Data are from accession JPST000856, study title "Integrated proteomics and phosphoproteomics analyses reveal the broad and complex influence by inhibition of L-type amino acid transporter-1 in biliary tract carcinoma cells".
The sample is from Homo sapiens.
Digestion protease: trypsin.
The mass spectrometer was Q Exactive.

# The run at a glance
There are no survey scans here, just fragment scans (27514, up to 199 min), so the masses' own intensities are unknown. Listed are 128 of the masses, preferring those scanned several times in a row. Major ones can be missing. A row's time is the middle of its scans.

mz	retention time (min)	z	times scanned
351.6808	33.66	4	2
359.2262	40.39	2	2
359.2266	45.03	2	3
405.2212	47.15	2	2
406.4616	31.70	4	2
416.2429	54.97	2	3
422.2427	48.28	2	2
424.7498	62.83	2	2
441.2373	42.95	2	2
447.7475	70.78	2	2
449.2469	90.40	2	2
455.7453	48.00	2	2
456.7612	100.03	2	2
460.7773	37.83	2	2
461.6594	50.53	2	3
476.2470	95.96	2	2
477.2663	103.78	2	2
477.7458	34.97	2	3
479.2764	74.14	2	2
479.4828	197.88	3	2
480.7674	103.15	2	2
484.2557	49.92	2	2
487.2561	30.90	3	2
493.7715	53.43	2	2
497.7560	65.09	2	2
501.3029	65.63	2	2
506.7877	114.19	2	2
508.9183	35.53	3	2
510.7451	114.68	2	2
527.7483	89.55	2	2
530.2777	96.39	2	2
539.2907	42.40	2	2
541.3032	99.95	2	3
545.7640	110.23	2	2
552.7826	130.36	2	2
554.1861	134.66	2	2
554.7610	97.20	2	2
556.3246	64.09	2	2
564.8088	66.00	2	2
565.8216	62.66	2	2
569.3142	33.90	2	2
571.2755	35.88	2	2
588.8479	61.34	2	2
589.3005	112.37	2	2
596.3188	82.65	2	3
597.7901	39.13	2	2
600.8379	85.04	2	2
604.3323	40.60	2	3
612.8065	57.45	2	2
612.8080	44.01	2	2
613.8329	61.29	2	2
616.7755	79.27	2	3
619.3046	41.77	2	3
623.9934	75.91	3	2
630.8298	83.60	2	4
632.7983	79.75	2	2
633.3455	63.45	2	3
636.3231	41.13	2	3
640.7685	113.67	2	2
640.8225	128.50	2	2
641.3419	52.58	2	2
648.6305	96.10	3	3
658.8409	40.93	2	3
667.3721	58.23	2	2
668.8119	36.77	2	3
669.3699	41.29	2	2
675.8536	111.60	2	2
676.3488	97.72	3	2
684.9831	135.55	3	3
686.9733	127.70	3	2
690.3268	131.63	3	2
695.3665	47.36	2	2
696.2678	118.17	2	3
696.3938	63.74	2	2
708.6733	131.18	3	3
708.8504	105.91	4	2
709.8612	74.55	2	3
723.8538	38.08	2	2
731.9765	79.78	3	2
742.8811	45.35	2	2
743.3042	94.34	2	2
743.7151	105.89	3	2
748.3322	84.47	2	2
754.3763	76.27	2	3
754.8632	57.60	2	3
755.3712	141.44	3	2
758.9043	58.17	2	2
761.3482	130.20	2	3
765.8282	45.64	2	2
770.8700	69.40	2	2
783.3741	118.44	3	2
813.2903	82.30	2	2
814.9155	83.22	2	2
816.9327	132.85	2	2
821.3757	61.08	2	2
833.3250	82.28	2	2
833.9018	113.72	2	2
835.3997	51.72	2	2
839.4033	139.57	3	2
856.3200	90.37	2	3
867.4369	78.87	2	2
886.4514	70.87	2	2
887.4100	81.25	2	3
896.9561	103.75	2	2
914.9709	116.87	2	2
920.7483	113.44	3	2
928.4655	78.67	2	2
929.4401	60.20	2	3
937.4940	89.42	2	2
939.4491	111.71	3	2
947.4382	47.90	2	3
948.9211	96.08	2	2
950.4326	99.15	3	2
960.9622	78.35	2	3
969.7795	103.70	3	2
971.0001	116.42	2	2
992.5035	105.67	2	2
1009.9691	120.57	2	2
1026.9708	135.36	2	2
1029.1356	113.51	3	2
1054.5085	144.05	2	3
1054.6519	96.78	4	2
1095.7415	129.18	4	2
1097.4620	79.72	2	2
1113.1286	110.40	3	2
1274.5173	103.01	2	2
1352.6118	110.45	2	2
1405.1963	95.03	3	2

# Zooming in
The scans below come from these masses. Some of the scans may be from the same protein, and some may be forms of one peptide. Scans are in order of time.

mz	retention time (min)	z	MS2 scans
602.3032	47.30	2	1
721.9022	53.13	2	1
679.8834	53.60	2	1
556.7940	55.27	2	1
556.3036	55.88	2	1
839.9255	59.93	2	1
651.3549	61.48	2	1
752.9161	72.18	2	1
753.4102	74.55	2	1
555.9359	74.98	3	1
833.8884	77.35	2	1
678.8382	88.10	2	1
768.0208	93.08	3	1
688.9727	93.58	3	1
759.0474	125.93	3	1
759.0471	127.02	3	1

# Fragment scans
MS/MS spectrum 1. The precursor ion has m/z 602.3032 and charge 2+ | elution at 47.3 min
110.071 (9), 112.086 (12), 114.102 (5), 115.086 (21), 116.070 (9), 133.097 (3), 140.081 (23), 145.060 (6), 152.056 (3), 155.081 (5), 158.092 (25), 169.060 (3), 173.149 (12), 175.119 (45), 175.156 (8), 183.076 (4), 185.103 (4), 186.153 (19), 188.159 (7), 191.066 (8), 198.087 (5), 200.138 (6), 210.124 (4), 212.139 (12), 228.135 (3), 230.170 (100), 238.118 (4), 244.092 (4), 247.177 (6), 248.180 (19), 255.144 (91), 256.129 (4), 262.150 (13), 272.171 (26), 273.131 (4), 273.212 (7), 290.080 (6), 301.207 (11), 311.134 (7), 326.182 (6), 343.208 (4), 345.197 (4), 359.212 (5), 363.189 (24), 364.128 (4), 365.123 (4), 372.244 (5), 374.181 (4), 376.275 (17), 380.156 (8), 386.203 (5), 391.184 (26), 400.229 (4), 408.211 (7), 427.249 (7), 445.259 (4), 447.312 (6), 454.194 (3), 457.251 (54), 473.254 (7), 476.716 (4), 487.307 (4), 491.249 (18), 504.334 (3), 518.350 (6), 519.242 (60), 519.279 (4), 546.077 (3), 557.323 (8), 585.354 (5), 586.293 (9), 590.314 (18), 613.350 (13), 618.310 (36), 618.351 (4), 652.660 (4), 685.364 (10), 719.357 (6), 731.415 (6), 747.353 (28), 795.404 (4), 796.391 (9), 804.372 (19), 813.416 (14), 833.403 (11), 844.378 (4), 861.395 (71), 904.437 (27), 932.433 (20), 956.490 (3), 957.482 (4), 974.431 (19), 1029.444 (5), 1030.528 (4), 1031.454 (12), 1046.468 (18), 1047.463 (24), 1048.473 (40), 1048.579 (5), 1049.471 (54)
Sequence: (+229.16)-C(+57.02)Q(+0.98)VEGGAPR
Estimated confidence: high
Source protein: Intercellular adhesion molecule 1 (ICAM1, P05362)
What each peak is:
230.170: tag ion
255.144: y2-NH3
861.395: b6
519.242: b2
457.251: y5
175.119: y1
618.310: b3
747.353: b4
904.437: a7
272.171: y2
158.092: y1-NH3
932.433: b7
804.372: b5
590.314: a3
491.249: a2
112.086: R-NH3 immonium
833.403: a6
685.364: y7
796.391: y8-H2O
586.293: y6
326.182: y3-NH3
719.357: a4
400.229: y4
244.092: int. EGG
343.208: y3

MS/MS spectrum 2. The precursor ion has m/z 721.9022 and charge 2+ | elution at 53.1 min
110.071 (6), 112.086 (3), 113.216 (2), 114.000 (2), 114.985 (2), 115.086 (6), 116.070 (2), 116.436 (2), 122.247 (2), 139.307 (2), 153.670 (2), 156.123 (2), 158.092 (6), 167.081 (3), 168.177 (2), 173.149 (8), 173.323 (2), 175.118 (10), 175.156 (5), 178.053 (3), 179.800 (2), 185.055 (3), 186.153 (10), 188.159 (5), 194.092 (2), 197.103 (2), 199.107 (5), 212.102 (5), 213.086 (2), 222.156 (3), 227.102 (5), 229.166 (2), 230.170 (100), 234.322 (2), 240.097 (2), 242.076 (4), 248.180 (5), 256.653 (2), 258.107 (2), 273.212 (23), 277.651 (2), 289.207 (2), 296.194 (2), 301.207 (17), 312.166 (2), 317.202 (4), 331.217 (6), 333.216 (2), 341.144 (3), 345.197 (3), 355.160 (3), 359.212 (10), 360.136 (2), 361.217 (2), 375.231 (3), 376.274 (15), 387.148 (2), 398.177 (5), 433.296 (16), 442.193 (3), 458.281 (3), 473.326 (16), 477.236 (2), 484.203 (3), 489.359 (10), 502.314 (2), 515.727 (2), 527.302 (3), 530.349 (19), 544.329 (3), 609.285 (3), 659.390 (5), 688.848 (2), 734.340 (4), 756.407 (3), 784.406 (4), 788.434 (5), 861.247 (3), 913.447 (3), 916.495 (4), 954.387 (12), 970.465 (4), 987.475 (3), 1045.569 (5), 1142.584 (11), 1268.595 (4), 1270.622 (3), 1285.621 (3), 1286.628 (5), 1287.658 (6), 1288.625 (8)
Sequence: (+229.16)-APQ(+0.98)QEEGPK(+229.16)
Estimated confidence: fairly high
Source protein: General transcription factor IIF subunit 1 (GTF2F1, P35269)
What each peak is:
230.170: tag ion
273.212: a1
530.349: y3
301.207: b1
473.326: y2
376.274: y1
1142.584: y8
788.434: y5
659.390: y4
784.406: b5
970.465: b7
916.495: y6
355.160: int. PQ(+0.98)Q
484.203: int. PQ(+0.98)QE
913.447: b6
756.407: a5
527.302: b3
387.148: int. Q(+0.98)QE

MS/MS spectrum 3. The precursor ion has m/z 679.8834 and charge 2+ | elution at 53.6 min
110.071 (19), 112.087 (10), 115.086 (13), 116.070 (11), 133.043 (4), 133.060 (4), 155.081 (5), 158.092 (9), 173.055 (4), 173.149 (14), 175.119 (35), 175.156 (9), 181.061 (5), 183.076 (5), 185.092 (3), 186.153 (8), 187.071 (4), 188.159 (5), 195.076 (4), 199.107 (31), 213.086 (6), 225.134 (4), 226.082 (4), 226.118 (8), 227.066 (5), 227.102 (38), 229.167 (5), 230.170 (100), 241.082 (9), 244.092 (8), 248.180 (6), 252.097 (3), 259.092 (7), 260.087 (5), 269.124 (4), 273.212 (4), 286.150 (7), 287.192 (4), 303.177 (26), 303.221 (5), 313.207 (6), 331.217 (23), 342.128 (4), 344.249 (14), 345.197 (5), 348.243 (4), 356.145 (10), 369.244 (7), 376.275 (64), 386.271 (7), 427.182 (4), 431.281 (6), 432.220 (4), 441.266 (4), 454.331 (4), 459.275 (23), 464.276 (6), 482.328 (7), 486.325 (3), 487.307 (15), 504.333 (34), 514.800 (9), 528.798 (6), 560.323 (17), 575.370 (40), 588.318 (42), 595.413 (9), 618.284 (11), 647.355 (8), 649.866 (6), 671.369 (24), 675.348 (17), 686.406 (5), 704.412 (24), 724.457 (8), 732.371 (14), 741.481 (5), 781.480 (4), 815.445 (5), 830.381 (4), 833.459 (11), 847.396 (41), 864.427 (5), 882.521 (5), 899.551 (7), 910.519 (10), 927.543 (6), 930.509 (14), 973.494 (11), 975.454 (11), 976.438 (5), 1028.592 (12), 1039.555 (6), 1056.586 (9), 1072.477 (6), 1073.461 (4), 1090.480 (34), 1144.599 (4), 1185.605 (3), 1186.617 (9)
Sequence: (+229.16)-RLLEGEEQR
Estimated confidence: high
Source protein: Keratin, type II cuticular Hb6 (KRT86, O43790) (or a close relative), a common contaminant
What each peak is:
230.170: tag ion
175.119: y1
303.177: y2
671.369: parent-NH3++
1028.592: a7
618.284: y5
973.494: y8
112.087: R-NH3 immonium
910.519: b6-NH3
158.092: y1-NH3
1056.586: b7
595.413: b3-NH3
724.457: b4-NH3
386.271: b1
899.551: a6
482.328: b2-NH3
286.150: y2-NH3
528.798: b7++
1039.555: b7-NH3
464.276: b6++
927.543: b6
741.481: b4
432.220: y3
781.480: b5-NH3

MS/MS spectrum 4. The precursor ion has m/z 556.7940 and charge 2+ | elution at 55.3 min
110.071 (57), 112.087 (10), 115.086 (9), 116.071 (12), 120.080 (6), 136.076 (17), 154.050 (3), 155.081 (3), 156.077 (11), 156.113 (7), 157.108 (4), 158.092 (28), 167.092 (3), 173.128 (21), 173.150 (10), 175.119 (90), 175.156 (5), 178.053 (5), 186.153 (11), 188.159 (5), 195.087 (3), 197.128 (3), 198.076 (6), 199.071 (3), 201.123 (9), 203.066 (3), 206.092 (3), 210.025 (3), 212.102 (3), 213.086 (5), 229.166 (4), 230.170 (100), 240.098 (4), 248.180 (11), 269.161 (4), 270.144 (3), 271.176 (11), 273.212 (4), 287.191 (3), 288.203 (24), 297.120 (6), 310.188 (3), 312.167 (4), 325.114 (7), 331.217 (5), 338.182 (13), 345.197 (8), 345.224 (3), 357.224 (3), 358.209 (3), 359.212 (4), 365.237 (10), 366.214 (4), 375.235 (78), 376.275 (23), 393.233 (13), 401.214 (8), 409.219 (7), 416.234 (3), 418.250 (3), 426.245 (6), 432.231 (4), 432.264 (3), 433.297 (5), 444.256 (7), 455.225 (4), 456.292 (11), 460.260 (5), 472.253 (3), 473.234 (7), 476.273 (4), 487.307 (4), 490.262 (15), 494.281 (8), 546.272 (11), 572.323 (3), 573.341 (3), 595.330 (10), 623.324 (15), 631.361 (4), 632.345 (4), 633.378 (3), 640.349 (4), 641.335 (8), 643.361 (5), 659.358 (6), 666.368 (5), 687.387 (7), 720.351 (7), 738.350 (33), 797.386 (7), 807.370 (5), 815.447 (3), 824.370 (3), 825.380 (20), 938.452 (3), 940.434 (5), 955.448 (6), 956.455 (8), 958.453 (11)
Sequence: (+229.16)-YTEN(+0.98)SLR
Estimated confidence: high
Source protein: Alpha-(1,6)-fucosyltransferase (FUT8, Q9BYC5)
What each peak is:
230.170: tag ion
175.119: y1
375.235: y3
738.350: b4
158.092: y1-NH3
288.203: y2
173.128: int. SL-CO
825.380: b5
136.076: Y immonium
490.262: y4
623.324: b3
393.233: b1
271.176: y2-NH3
365.237: a1
112.087: R-NH3 immonium
595.330: a3
201.123: int. SL
494.281: b2
720.351: y6
473.234: y4-NH3
797.386: a5
807.370: b5-H2O
157.108: y1-H2O
476.273: b2-H2O
358.209: y3-NH3
203.066: int. N(+0.98)S
472.253: y4-H2O
357.224: y3-H2O

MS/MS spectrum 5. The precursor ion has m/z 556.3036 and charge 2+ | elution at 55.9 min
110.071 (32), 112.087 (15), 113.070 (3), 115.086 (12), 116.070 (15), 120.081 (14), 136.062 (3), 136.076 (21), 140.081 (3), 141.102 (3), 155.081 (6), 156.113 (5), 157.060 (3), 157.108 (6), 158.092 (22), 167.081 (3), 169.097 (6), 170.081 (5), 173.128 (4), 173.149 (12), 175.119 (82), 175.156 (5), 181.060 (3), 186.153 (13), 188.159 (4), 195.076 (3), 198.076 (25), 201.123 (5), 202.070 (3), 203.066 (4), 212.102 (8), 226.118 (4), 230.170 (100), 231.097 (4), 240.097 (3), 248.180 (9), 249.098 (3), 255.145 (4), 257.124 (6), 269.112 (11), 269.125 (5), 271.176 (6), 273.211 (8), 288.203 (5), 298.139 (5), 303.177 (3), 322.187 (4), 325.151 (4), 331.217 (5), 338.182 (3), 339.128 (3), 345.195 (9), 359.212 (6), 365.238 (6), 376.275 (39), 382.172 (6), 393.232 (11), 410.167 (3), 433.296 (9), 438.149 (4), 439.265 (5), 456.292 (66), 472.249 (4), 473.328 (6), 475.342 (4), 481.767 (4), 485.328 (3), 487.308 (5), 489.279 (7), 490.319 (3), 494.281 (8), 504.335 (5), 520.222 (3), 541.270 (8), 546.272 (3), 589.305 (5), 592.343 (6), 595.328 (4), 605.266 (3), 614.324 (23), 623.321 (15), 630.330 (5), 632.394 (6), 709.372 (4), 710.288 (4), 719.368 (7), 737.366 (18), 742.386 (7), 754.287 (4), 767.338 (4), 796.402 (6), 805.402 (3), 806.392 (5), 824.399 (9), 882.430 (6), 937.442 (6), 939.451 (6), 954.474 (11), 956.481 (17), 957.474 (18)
Relative to scan 4, the neutral mass is about 0.98 Da lighter. Recurring here: scan 4's b1, b2, b3, y1 and y2. Moved by the same mass: scan 4's b4 to 737.366, b5 to 824.399, y4 to 489.279, y6 to 719.368.
Sequence: (+229.16)-YTENSLR
Estimated confidence: medium
Source protein: Alpha-(1,6)-fucosyltransferase (FUT8, Q9BYC5), if the peptide is right
What each peak is:
230.170: tag ion
175.119: y1
158.092: y1-NH3
136.076: Y immonium
737.366: b4
623.321: b3
112.087: R-NH3 immonium
393.232: b1
824.399: b5
494.281: b2
719.368: y6
489.279: y4
796.402: a5
271.176: y2-NH3
157.108: y1-H2O
365.238: a1
288.203: y2
806.392: b5-H2O
472.249: y4-NH3
709.372: a4
595.328: a3

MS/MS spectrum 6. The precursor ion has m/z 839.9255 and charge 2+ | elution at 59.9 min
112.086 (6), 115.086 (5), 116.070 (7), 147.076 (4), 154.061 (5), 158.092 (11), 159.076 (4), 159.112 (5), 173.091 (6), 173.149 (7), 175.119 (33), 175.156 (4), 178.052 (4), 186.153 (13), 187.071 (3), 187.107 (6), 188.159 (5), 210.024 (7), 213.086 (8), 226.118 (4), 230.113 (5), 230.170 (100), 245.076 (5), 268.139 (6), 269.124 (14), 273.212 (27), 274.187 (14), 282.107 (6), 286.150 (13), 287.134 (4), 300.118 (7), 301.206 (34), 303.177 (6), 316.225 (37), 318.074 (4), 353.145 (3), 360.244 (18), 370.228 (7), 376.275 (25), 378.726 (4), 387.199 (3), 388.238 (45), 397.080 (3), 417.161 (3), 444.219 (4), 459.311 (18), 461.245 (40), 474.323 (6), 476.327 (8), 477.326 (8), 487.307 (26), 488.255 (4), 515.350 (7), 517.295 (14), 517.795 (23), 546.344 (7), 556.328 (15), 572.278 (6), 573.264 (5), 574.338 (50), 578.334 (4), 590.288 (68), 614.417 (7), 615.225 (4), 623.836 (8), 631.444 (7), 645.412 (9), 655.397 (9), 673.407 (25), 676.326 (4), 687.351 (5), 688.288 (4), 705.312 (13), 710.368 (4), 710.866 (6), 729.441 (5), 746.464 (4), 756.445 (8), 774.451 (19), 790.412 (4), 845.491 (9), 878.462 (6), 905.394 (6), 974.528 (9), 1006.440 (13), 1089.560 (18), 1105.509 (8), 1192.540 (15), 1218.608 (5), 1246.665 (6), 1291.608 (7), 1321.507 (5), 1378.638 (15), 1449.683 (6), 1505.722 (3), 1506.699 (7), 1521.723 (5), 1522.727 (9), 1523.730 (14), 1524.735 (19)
Sequence: (+229.16)-ASVSVTAEDEGTQR
Estimated confidence: high
Source protein: Intercellular adhesion molecule 1 (ICAM1, P05362)
What each peak is:
230.170: tag ion
590.288: y5
574.338: b4
388.238: b2
461.245: y4
301.206: b1
175.119: y1
273.212: a1
487.307: b3
673.407: b5
774.451: b6
459.311: a3
1089.560: b9
360.244: a2
1192.540: y11
1378.638: y13
556.328: b4-H2O
269.124: int. GTQ-H2O
1006.440: y9
705.312: y6
286.150: y2-NH3
158.092: y1-NH3
845.491: b7
974.528: b8
645.412: a5
655.397: b5-H2O
756.445: b6-H2O
1105.509: y10
1291.608: y12
370.228: b2-H2O
546.344: a4
112.086: R-NH3 immonium
572.278: y5-H2O
187.107: int. SV
303.177: y2
173.091: int. TA
905.394: y8
230.113: int. TQ
245.076: int. ED
573.264: y5-NH3
159.112: int. SV-CO
1218.608: b10
444.219: y4-NH3
688.288: y6-NH3
746.464: a6
159.076: int. GT
287.134: int. GTQ
187.071: int. EG
417.161: int. TAED
387.199: y3-NH3

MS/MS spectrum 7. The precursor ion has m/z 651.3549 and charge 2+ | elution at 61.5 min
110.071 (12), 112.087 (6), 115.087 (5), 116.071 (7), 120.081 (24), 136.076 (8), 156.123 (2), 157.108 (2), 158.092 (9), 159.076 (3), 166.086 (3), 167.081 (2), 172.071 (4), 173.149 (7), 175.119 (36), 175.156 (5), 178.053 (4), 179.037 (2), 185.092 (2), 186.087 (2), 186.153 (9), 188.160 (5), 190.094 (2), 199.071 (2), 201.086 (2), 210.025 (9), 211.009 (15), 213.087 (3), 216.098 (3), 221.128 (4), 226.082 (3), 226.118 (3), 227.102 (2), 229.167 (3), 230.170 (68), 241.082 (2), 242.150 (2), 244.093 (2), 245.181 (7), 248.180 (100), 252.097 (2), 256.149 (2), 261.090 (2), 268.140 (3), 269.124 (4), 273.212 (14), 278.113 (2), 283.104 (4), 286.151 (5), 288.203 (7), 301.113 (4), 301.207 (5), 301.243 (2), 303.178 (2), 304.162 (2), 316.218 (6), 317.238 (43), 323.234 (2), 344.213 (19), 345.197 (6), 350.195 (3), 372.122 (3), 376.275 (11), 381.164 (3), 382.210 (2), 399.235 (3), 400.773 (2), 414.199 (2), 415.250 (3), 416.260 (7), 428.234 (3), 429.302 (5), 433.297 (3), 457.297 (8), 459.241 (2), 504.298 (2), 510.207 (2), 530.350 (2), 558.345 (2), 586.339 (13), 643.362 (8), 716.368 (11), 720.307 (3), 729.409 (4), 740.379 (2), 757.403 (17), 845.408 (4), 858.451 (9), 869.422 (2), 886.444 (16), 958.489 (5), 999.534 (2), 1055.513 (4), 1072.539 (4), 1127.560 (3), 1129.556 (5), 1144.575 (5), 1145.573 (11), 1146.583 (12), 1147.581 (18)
Sequence: (+229.16)-NLEGNELQR
Estimated confidence: high
Source protein: Alpha-(1,6)-fucosyltransferase (FUT8, Q9BYC5)
What each peak is:
230.170: tag ion
175.119: y1
344.213: b1
757.403: b5
886.444: b6
586.339: b3
716.368: y6
858.451: a6
158.092: y1-NH3
643.362: b4
457.297: b2
416.260: y3
112.087: R-NH3 immonium
316.218: a1
429.302: a2
958.489: y8
286.151: y2-NH3
729.409: a5
845.408: y7
283.104: int. EGN-H2O
301.113: int. EGN
399.235: y3-NH3
869.422: b6-NH3
414.199: int. LEGN
303.178: y2
999.534: b7
740.379: b5-NH3
157.108: y1-H2O
558.345: a3

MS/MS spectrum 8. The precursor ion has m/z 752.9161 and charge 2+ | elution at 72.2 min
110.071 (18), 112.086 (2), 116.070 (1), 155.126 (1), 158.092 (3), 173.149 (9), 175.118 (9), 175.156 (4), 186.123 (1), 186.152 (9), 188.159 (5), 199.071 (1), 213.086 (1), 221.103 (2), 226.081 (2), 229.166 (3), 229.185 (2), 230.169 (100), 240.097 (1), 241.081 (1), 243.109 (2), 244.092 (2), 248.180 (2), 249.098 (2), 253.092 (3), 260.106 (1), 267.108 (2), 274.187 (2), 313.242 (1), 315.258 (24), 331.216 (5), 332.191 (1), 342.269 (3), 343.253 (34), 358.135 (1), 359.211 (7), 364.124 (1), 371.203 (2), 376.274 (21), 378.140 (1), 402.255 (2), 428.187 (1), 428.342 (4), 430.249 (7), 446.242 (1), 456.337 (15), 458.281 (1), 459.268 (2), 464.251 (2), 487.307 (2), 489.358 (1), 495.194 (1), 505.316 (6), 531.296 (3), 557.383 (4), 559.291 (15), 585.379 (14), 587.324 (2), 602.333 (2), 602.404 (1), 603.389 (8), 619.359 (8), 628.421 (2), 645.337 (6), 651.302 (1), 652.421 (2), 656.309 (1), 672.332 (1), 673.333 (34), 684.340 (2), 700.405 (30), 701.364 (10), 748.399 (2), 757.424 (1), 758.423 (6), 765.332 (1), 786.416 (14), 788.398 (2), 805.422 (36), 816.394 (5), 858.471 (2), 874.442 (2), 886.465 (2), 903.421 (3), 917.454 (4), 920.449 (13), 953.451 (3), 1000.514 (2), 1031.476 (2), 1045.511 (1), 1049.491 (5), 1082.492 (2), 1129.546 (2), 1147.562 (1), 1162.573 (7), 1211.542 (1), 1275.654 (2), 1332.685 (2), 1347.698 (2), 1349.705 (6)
Sequence: (+229.16)-IIEN(+0.98)GENEK(+229.16)
Estimated confidence: high
Source protein: Oligoribonuclease, mitochondrial (REXO2, Q9Y3B8)
What each peak is:
230.169: tag ion
805.422: y5
343.253: b1
700.405: b4
315.258: a1
376.274: y1
456.337: b2
585.379: b3
920.449: y6
619.359: y3
1162.573: y8
505.316: y2
1049.491: y7
557.383: a3
428.342: a2
903.421: y6-NH3
1000.514: b7
748.399: y4
886.465: b6
1031.476: y7-H2O
1129.546: b8
858.471: a6
602.333: y3-NH3
487.307: y2-H2O
788.398: y5-NH3
757.424: b5

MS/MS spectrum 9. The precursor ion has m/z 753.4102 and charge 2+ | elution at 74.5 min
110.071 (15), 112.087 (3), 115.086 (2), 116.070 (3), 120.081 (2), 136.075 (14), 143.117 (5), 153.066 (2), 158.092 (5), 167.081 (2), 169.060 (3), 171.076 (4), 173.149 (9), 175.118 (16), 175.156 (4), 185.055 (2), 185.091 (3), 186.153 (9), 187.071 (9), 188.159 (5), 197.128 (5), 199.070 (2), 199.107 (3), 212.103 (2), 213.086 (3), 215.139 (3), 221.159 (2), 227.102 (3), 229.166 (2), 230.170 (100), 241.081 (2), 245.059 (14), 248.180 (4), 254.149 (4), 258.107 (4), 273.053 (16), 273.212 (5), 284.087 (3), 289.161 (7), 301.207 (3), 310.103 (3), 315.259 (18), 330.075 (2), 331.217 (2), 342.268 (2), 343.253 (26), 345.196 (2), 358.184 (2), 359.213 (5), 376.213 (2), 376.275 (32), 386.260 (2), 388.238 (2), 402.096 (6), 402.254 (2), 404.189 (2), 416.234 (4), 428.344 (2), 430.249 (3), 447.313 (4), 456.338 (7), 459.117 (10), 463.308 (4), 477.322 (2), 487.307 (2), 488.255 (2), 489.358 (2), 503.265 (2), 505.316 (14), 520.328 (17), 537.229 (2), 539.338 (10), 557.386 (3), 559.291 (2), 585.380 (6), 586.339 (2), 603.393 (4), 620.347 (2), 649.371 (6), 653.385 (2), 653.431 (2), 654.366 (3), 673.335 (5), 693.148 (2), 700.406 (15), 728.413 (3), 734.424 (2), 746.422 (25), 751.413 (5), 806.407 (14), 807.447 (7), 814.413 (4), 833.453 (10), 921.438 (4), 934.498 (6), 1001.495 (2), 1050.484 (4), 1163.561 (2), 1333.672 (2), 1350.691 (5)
Relative to scan 8, this peptide measures about 0.99 Da heavier. Recurring here: that scan's b1, b2, b3, b4, y1 and y2. Shifted by that mass: that scan's b7 to 1001.495, y3 to 620.347, y5 to 806.407, y6 to 921.438, y7 to 1050.484.
Sequence: (+229.16)-IIEN(+0.98)GEN(+0.98)EK(+229.16)
Estimated confidence: high
Source protein: Oligoribonuclease, mitochondrial (REXO2, Q9Y3B8)
What each peak is:
230.170: tag ion
376.275: y1
343.253: b1
315.259: a1
700.406: b4
505.316: y2
806.407: y5
456.338: b2
585.380: b3
921.438: y6
1050.484: y7
557.386: a3
620.347: y3
487.307: y2-H2O
1001.495: b7
428.344: a2
1163.561: y8

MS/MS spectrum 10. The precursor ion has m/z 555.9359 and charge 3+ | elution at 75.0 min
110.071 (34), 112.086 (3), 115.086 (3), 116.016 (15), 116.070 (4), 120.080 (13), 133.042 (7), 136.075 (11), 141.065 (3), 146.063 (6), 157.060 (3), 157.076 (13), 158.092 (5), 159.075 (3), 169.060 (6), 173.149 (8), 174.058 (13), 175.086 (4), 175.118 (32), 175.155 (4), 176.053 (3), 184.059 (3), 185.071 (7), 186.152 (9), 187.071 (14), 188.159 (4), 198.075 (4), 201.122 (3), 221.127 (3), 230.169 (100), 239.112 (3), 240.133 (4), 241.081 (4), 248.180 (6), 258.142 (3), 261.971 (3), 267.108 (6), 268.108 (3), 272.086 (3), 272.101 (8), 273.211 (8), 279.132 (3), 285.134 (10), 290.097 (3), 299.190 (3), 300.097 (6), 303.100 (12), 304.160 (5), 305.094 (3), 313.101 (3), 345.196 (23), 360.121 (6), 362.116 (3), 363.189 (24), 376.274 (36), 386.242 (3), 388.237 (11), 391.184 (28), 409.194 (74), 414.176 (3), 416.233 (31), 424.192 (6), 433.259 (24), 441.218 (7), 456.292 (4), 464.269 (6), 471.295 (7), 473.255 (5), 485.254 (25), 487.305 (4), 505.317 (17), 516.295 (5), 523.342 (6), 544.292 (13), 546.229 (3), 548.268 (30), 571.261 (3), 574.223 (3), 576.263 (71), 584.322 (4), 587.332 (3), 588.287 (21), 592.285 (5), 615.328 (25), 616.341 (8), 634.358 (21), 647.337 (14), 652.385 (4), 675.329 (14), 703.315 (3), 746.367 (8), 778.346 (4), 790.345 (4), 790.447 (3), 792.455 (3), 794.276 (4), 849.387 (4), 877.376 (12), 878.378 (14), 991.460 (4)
Sequence: (+229.16)-EGGAAMAAGESMAQR
Estimated confidence: fairly high
Source protein: Oligoribonuclease, mitochondrial (REXO2, Q9Y3B8)
What each peak is:
230.169: tag ion
175.118: y1
416.233: b2
615.328: b5
544.292: b4
388.237: a2
746.367: b6
516.295: a4
158.092: y1-NH3
592.285: y5
473.255: b3
778.346: y7
849.387: y8
587.332: a5
703.315: y6-H2O
112.086: R-NH3 immonium
Probable second peptide in the scan: (+229.16)-DAC(+57.02)VISSDFHER [z=3] - y2 304.160, y3 441.218, b3 576.263, y4 588.287, b4 675.329, y6 790.345, y7 877.376

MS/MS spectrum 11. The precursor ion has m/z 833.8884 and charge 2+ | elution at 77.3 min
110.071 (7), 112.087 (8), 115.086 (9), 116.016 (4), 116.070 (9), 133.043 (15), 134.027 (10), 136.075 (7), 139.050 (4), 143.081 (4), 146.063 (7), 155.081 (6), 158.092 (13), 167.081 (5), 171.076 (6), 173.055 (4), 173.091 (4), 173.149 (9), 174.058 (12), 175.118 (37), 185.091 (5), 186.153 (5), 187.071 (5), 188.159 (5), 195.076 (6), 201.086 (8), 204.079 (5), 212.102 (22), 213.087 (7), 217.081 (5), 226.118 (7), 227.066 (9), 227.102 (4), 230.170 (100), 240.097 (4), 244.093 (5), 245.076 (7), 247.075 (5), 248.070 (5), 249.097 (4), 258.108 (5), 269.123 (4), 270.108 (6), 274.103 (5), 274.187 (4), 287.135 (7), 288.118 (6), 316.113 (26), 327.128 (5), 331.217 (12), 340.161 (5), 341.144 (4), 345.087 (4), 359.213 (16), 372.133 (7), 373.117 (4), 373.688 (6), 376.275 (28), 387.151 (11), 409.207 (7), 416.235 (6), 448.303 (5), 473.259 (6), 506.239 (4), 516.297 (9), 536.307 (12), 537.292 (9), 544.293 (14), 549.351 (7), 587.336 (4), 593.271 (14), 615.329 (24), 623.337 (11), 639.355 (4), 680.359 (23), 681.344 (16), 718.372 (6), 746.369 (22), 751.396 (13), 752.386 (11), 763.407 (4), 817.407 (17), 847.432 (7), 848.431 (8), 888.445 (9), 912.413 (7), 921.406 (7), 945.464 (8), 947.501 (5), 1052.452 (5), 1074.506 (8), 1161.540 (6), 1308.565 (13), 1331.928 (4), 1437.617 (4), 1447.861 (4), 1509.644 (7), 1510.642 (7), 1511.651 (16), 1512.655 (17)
Against scan 10, this peptide measures about 0.98 Da heavier. Recurring here: scan 10's b2, b3, b4, b5, b6 and y1. Shifted by that mass: that scan's y5 to 593.271.
Sequence: (+229.16)-EGGAAMAAGESMAQ(+0.98)R
Estimated confidence: high
Source protein: Oligoribonuclease, mitochondrial (REXO2, Q9Y3B8)
What each peak is:
230.170: tag ion
175.118: y1
615.329: b5
746.369: b6
817.407: b7
359.213: b1
593.271: y5
544.293: b4
1308.565: y14
158.092: y1-NH3
331.217: a1
516.297: a4
888.445: b8
1074.506: b10
112.087: R-NH3 immonium
945.464: b9
921.406: y9
287.135: y2-NH3
473.259: b3
1161.540: b11
718.372: a6
416.235: b2
258.108: int. AGE
1052.452: y10
274.103: int. GES
587.336: a5
506.239: y4
240.097: int. AGE-H2O

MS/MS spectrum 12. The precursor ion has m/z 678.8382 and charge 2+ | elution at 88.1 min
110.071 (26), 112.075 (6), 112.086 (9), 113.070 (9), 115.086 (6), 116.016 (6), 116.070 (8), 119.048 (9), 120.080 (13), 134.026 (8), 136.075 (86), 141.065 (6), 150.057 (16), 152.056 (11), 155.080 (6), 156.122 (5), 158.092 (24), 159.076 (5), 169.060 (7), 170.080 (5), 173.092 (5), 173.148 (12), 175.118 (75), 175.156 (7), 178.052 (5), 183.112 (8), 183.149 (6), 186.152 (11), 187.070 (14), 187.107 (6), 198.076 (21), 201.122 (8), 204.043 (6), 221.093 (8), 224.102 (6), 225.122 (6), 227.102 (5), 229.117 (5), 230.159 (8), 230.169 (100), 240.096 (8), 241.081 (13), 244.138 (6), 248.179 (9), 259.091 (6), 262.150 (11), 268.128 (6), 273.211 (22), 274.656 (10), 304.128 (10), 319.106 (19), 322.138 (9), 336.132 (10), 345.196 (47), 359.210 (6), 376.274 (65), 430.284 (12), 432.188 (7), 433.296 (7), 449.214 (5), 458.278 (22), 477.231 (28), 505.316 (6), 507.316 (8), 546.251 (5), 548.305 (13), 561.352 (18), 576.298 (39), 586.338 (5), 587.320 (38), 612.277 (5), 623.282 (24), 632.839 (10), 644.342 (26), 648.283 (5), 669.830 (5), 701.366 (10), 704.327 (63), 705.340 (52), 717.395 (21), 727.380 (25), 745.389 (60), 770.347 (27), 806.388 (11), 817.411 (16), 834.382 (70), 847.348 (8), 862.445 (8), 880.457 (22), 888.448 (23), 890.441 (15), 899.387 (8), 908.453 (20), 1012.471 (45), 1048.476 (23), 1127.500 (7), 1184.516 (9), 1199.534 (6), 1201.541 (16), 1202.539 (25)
Sequence: none found

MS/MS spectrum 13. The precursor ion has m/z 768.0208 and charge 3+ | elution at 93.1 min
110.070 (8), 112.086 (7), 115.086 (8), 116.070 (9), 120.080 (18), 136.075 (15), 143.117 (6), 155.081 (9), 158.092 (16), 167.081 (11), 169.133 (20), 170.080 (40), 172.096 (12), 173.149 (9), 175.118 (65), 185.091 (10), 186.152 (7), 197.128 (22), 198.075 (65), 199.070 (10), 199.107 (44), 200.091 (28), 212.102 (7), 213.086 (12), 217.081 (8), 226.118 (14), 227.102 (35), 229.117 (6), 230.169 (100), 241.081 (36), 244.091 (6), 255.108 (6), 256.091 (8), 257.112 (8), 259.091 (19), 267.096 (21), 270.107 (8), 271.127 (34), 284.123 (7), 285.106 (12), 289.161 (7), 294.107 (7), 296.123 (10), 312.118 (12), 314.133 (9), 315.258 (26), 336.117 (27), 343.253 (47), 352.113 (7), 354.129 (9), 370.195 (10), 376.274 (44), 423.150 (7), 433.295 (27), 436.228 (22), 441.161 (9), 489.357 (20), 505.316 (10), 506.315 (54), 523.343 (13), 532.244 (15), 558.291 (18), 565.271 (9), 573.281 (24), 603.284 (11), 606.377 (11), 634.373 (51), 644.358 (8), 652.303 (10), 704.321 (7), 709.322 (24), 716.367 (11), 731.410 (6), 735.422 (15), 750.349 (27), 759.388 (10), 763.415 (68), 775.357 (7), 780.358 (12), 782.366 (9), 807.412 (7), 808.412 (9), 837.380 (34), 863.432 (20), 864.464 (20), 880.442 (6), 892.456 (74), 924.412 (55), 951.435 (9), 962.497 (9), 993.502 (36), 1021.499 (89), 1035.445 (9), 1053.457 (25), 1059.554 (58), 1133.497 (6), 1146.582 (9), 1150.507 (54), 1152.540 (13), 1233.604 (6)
Sequence: (+229.16)-IYQEEEMPESGAGSEFNR
Estimated confidence: high
Source protein: General transcription factor IIF subunit 1 (GTF2F1, P35269)
What each peak is:
230.169: tag ion
1021.499: b6
892.456: b5
763.415: b4
175.118: y1
924.412: y9
506.315: b2
1150.507: y11
634.373: b3
343.253: b1
993.502: a6
837.380: y8
315.258: a1
1053.457: y10
709.322: y6
436.228: y3
864.464: a5
120.080: F immonium
158.092: y1-NH3
136.075: Y immonium
735.422: a4
1152.540: b7
780.358: y7
606.377: a3
296.123: int. PES-H2O
652.303: y5
314.133: int. PES
1035.445: y10-H2O
565.271: y4
112.086: R-NH3 immonium
289.161: y2

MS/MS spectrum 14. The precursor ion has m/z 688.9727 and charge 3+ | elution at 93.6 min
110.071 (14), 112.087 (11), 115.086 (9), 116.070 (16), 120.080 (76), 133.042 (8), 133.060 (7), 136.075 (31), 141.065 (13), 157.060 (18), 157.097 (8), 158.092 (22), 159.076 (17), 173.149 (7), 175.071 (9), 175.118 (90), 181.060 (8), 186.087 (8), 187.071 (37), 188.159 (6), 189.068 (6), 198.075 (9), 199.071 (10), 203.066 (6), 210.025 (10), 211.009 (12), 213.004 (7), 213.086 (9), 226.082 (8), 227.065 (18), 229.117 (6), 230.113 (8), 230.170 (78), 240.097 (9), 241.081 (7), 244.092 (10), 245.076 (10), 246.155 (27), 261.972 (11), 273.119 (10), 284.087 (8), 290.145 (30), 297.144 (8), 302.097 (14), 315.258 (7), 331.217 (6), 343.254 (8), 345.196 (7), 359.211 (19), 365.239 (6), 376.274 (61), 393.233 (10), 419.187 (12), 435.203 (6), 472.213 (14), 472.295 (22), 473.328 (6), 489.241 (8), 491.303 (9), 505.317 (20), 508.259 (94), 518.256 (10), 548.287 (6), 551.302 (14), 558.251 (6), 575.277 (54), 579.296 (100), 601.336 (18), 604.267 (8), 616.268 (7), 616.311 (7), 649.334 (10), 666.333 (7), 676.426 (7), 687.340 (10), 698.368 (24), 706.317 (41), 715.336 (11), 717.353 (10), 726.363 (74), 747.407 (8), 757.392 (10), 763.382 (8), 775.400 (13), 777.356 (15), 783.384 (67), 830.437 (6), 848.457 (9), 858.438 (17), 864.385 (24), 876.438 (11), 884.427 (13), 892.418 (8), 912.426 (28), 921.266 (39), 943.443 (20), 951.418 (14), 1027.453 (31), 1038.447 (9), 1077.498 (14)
Sequence: (+229.16)-YDAFGEDSSSAMGVEN(+0.98)R
Estimated confidence: high
Source protein: Nucleolar protein 58 (NOP58, Q9Y2X3)
What each peak is:
579.296: b3
508.259: b2
175.118: y1
230.170: tag ion
120.080: F immonium
726.363: b4
783.384: b5
575.277: y5
706.317: y6
187.071: int. DA
136.075: Y immonium
1027.453: b7
290.145: y2
912.426: b6
698.368: a4
864.385: y8
158.092: y1-NH3
227.065: int. ED-H2O
157.060: int. SS-H2O
159.076: int. SA
777.356: y7
551.302: a3
302.097: int. GED
951.418: y9
141.065: int. SA-H2O
884.427: a6
419.187: y3
112.087: R-NH3 immonium
273.119: y2-NH3
518.256: y4
245.076: int. ED
393.233: b1
175.071: int. SS
1038.447: y10
284.087: int. GED-H2O
157.097: int. GV
189.068: int. MG
229.117: int. VE
558.251: y5-NH3
203.066: int. DS
365.239: a1

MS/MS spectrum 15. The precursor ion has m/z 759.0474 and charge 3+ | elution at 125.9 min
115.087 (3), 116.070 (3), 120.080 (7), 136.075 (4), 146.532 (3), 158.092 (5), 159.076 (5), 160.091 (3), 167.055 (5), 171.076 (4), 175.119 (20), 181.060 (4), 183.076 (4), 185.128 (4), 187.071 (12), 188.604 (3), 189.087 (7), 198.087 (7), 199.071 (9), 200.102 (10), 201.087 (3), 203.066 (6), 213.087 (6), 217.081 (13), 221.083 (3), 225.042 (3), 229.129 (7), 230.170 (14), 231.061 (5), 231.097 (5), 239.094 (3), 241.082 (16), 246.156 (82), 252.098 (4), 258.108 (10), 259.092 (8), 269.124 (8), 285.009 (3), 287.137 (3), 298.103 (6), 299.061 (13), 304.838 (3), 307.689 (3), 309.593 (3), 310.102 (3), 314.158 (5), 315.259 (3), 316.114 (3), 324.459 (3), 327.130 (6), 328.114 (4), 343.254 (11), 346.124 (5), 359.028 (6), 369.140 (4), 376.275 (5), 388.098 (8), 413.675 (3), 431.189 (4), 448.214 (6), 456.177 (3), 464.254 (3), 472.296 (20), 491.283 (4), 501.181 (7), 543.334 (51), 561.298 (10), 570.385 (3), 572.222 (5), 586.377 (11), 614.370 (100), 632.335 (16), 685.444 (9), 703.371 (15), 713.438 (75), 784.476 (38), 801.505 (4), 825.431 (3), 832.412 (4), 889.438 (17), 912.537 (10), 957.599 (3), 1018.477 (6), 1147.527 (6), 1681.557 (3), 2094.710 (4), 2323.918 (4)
Sequence: (+229.16)-LEAAVAQSEQ(+0.98)Q(+0.98)GEAALSDAR
Estimated confidence: high
Source protein: Keratin, type II cuticular Hb6 (KRT86, O43790) (or a close relative), a common contaminant
What each peak is:
614.370: b4
246.156: y2
713.438: b5
543.334: b3
784.476: b6
175.119: y1
472.296: b2
889.438: y9
632.335: y6
241.082: int. EQ(+0.98)-H2O
703.371: y7
230.170: tag ion
217.081: int. SE
187.071: int. Q(+0.98)G
586.377: a4
343.254: b1
258.108: int. GEA
200.102: int. AQ
912.537: b7
561.298: y5
685.444: a5
199.071: int. SE-H2O
269.124: int. AQS-H2O
259.092: int. EQ(+0.98)
229.129: y2-NH3
189.087: int. SE-CO
1147.527: y11
448.214: y4
203.066: int. SD
1018.477: y10
158.092: y1-NH3
159.076: int. Q(+0.98)G-CO
346.124: int. SEQ(+0.98)
231.097: int. EQ(+0.98)-CO
328.114: int. SEQ(+0.98)-H2O
832.412: y8
431.189: y4-NH3
183.076: int. EA-H2O
185.128: int. AL
316.114: int. Q(+0.98)Q(+0.98)G
287.137: int. AQS
201.087: int. EA
315.259: a1

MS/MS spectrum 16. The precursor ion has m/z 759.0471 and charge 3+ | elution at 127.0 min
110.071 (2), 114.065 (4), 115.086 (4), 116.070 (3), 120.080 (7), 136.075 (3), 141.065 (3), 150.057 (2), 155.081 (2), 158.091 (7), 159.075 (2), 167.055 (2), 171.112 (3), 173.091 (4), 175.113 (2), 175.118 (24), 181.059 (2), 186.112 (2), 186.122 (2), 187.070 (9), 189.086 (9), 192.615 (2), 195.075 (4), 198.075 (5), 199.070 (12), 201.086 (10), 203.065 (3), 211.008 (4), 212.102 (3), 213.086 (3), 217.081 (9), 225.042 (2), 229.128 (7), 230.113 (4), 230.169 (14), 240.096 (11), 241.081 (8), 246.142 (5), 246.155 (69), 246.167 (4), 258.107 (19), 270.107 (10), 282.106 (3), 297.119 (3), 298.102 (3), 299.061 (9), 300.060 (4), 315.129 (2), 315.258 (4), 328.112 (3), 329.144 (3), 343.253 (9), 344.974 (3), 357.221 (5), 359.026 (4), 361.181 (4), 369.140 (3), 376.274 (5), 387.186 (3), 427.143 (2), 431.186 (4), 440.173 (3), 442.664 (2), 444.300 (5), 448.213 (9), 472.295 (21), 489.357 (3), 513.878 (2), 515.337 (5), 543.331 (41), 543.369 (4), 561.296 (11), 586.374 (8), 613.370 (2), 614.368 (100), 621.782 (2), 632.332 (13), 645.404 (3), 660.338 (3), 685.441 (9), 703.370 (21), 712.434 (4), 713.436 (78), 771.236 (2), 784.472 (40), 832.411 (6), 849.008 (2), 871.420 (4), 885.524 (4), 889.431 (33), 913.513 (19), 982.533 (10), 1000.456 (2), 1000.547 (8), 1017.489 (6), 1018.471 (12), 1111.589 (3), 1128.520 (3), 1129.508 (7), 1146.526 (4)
Same precursor as scan 15. A modification may sit on another residue here, which would move the fragments between the two sites. Recurring here: scan 15's y2, y4, y5, y6, y7, y8, y9 and y10.
Sequence: (+229.16)-LEAAVAQ(+0.98)SEQQ(+0.98)GEAALSDAR
Estimated confidence: medium
Competing matches: (+229.16)-LEAAVAQ(+0.98)SEQ(+0.98)QGEAALSDAR, very low
Positional isomers that this scan does not fully resolve.
Source protein: Keratin, type II cuticular Hb6 (KRT86, O43790) (or a close relative), a common contaminant
What each peak is (top candidate):
614.368: b4
713.436: b5
246.155: y2
543.331: b3
784.472: b6
889.431: y9
175.118: y1
703.370: y7
472.295: b2
913.513: b7
258.107: int. EQ
230.169: tag ion
632.332: y6
1018.471: y10
199.070: int. Q(+0.98)S-H2O
240.096: int. EQ-H2O
561.296: y5
201.086: int. EA
982.533: b8-H2O
343.253: b1
685.441: a5
448.213: y4
187.070: int. Q(+0.98)G
217.081: int. Q(+0.98)S
189.086: int. Q(+0.98)S-CO
586.374: a4
1000.547: b8
229.128: y2-NH3
1129.508: y11-NH3
158.091: y1-NH3
832.411: y8
515.337: a3
444.300: a2
431.186: y4-NH3
230.113: int. EQ-CO
173.091: int. EA-CO
885.524: a7
315.258: a1
871.420: y9-H2O
361.181: y3
1146.526: y11
329.144: int. GEAA
203.065: int. SD
387.186: int. VAQ(+0.98)S
1128.520: y11-H2O
171.112: int. AV
159.075: int. Q(+0.98)G-CO
1000.456: y10-H2O
315.129: int. QQ(+0.98)G

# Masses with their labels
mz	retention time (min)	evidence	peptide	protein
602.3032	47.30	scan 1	(+229.16)-C(+57.02)Q(+0.98)VEGGAPR	ICAM1
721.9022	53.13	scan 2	(+229.16)-APQ(+0.98)QEEGPK(+229.16)	GTF2F1
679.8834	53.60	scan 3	(+229.16)-RLLEGEEQR	KRT86 (or a close relative), a contaminant
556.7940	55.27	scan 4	(+229.16)-YTEN(+0.98)SLR	FUT8
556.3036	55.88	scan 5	(+229.16)-YTENSLR (uncertain)	FUT8, if the peptide is right
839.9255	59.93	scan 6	(+229.16)-ASVSVTAEDEGTQR	ICAM1
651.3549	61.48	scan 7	(+229.16)-NLEGNELQR	FUT8
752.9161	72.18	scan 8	(+229.16)-IIEN(+0.98)GENEK(+229.16)	REXO2
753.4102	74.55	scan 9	(+229.16)-IIEN(+0.98)GEN(+0.98)EK(+229.16)	REXO2
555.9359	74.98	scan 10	(+229.16)-EGGAAMAAGESMAQR	REXO2
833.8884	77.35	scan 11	(+229.16)-EGGAAMAAGESMAQ(+0.98)R	REXO2
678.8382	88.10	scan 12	unassigned	-
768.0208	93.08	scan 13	(+229.16)-IYQEEEMPESGAGSEFNR	GTF2F1
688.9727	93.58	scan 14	(+229.16)-YDAFGEDSSSAMGVEN(+0.98)R	NOP58
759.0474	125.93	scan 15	(+229.16)-LEAAVAQSEQ(+0.98)Q(+0.98)GEAALSDAR	KRT86 (or a close relative), a contaminant
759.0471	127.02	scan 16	(+229.16)-LEAAVAQ(+0.98)SEQQ(+0.98)GEAALSDAR (site uncertain)	KRT86 (or a close relative), a contaminant

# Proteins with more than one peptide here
- Scans 1 and 6: 2 peptides of Intercellular adhesion molecule 1 (ICAM1, P05362). These scans cover residues 135-143 and 274-287 of its 532 residues.
- Scans 2 and 13: 2 peptides of General transcription factor IIF subunit 1 (GTF2F1, P35269). These scans cover residues 56-73 and 291-299 of its 517 residues.
- Scans 3, 15 and 16: 2 peptides of Keratin, type II cuticular Hb6 (KRT86, O43790), a common contaminant. These scans cover residues 346-365 and 408-416 of its 486 residues. Each could also come from a close relative.
- Scans 4 and 7: 2 peptides of Alpha-(1,6)-fucosyltransferase (FUT8, Q9BYC5). These scans cover residues 139-147 and 442-448 of its 575 residues. Scan 5 may belong here too.
- Scans 8, 9, 10 and 11: 2 peptides of Oligoribonuclease, mitochondrial (REXO2, Q9Y3B8). These scans cover residues 28-42 and 226-234 of its 237 residues.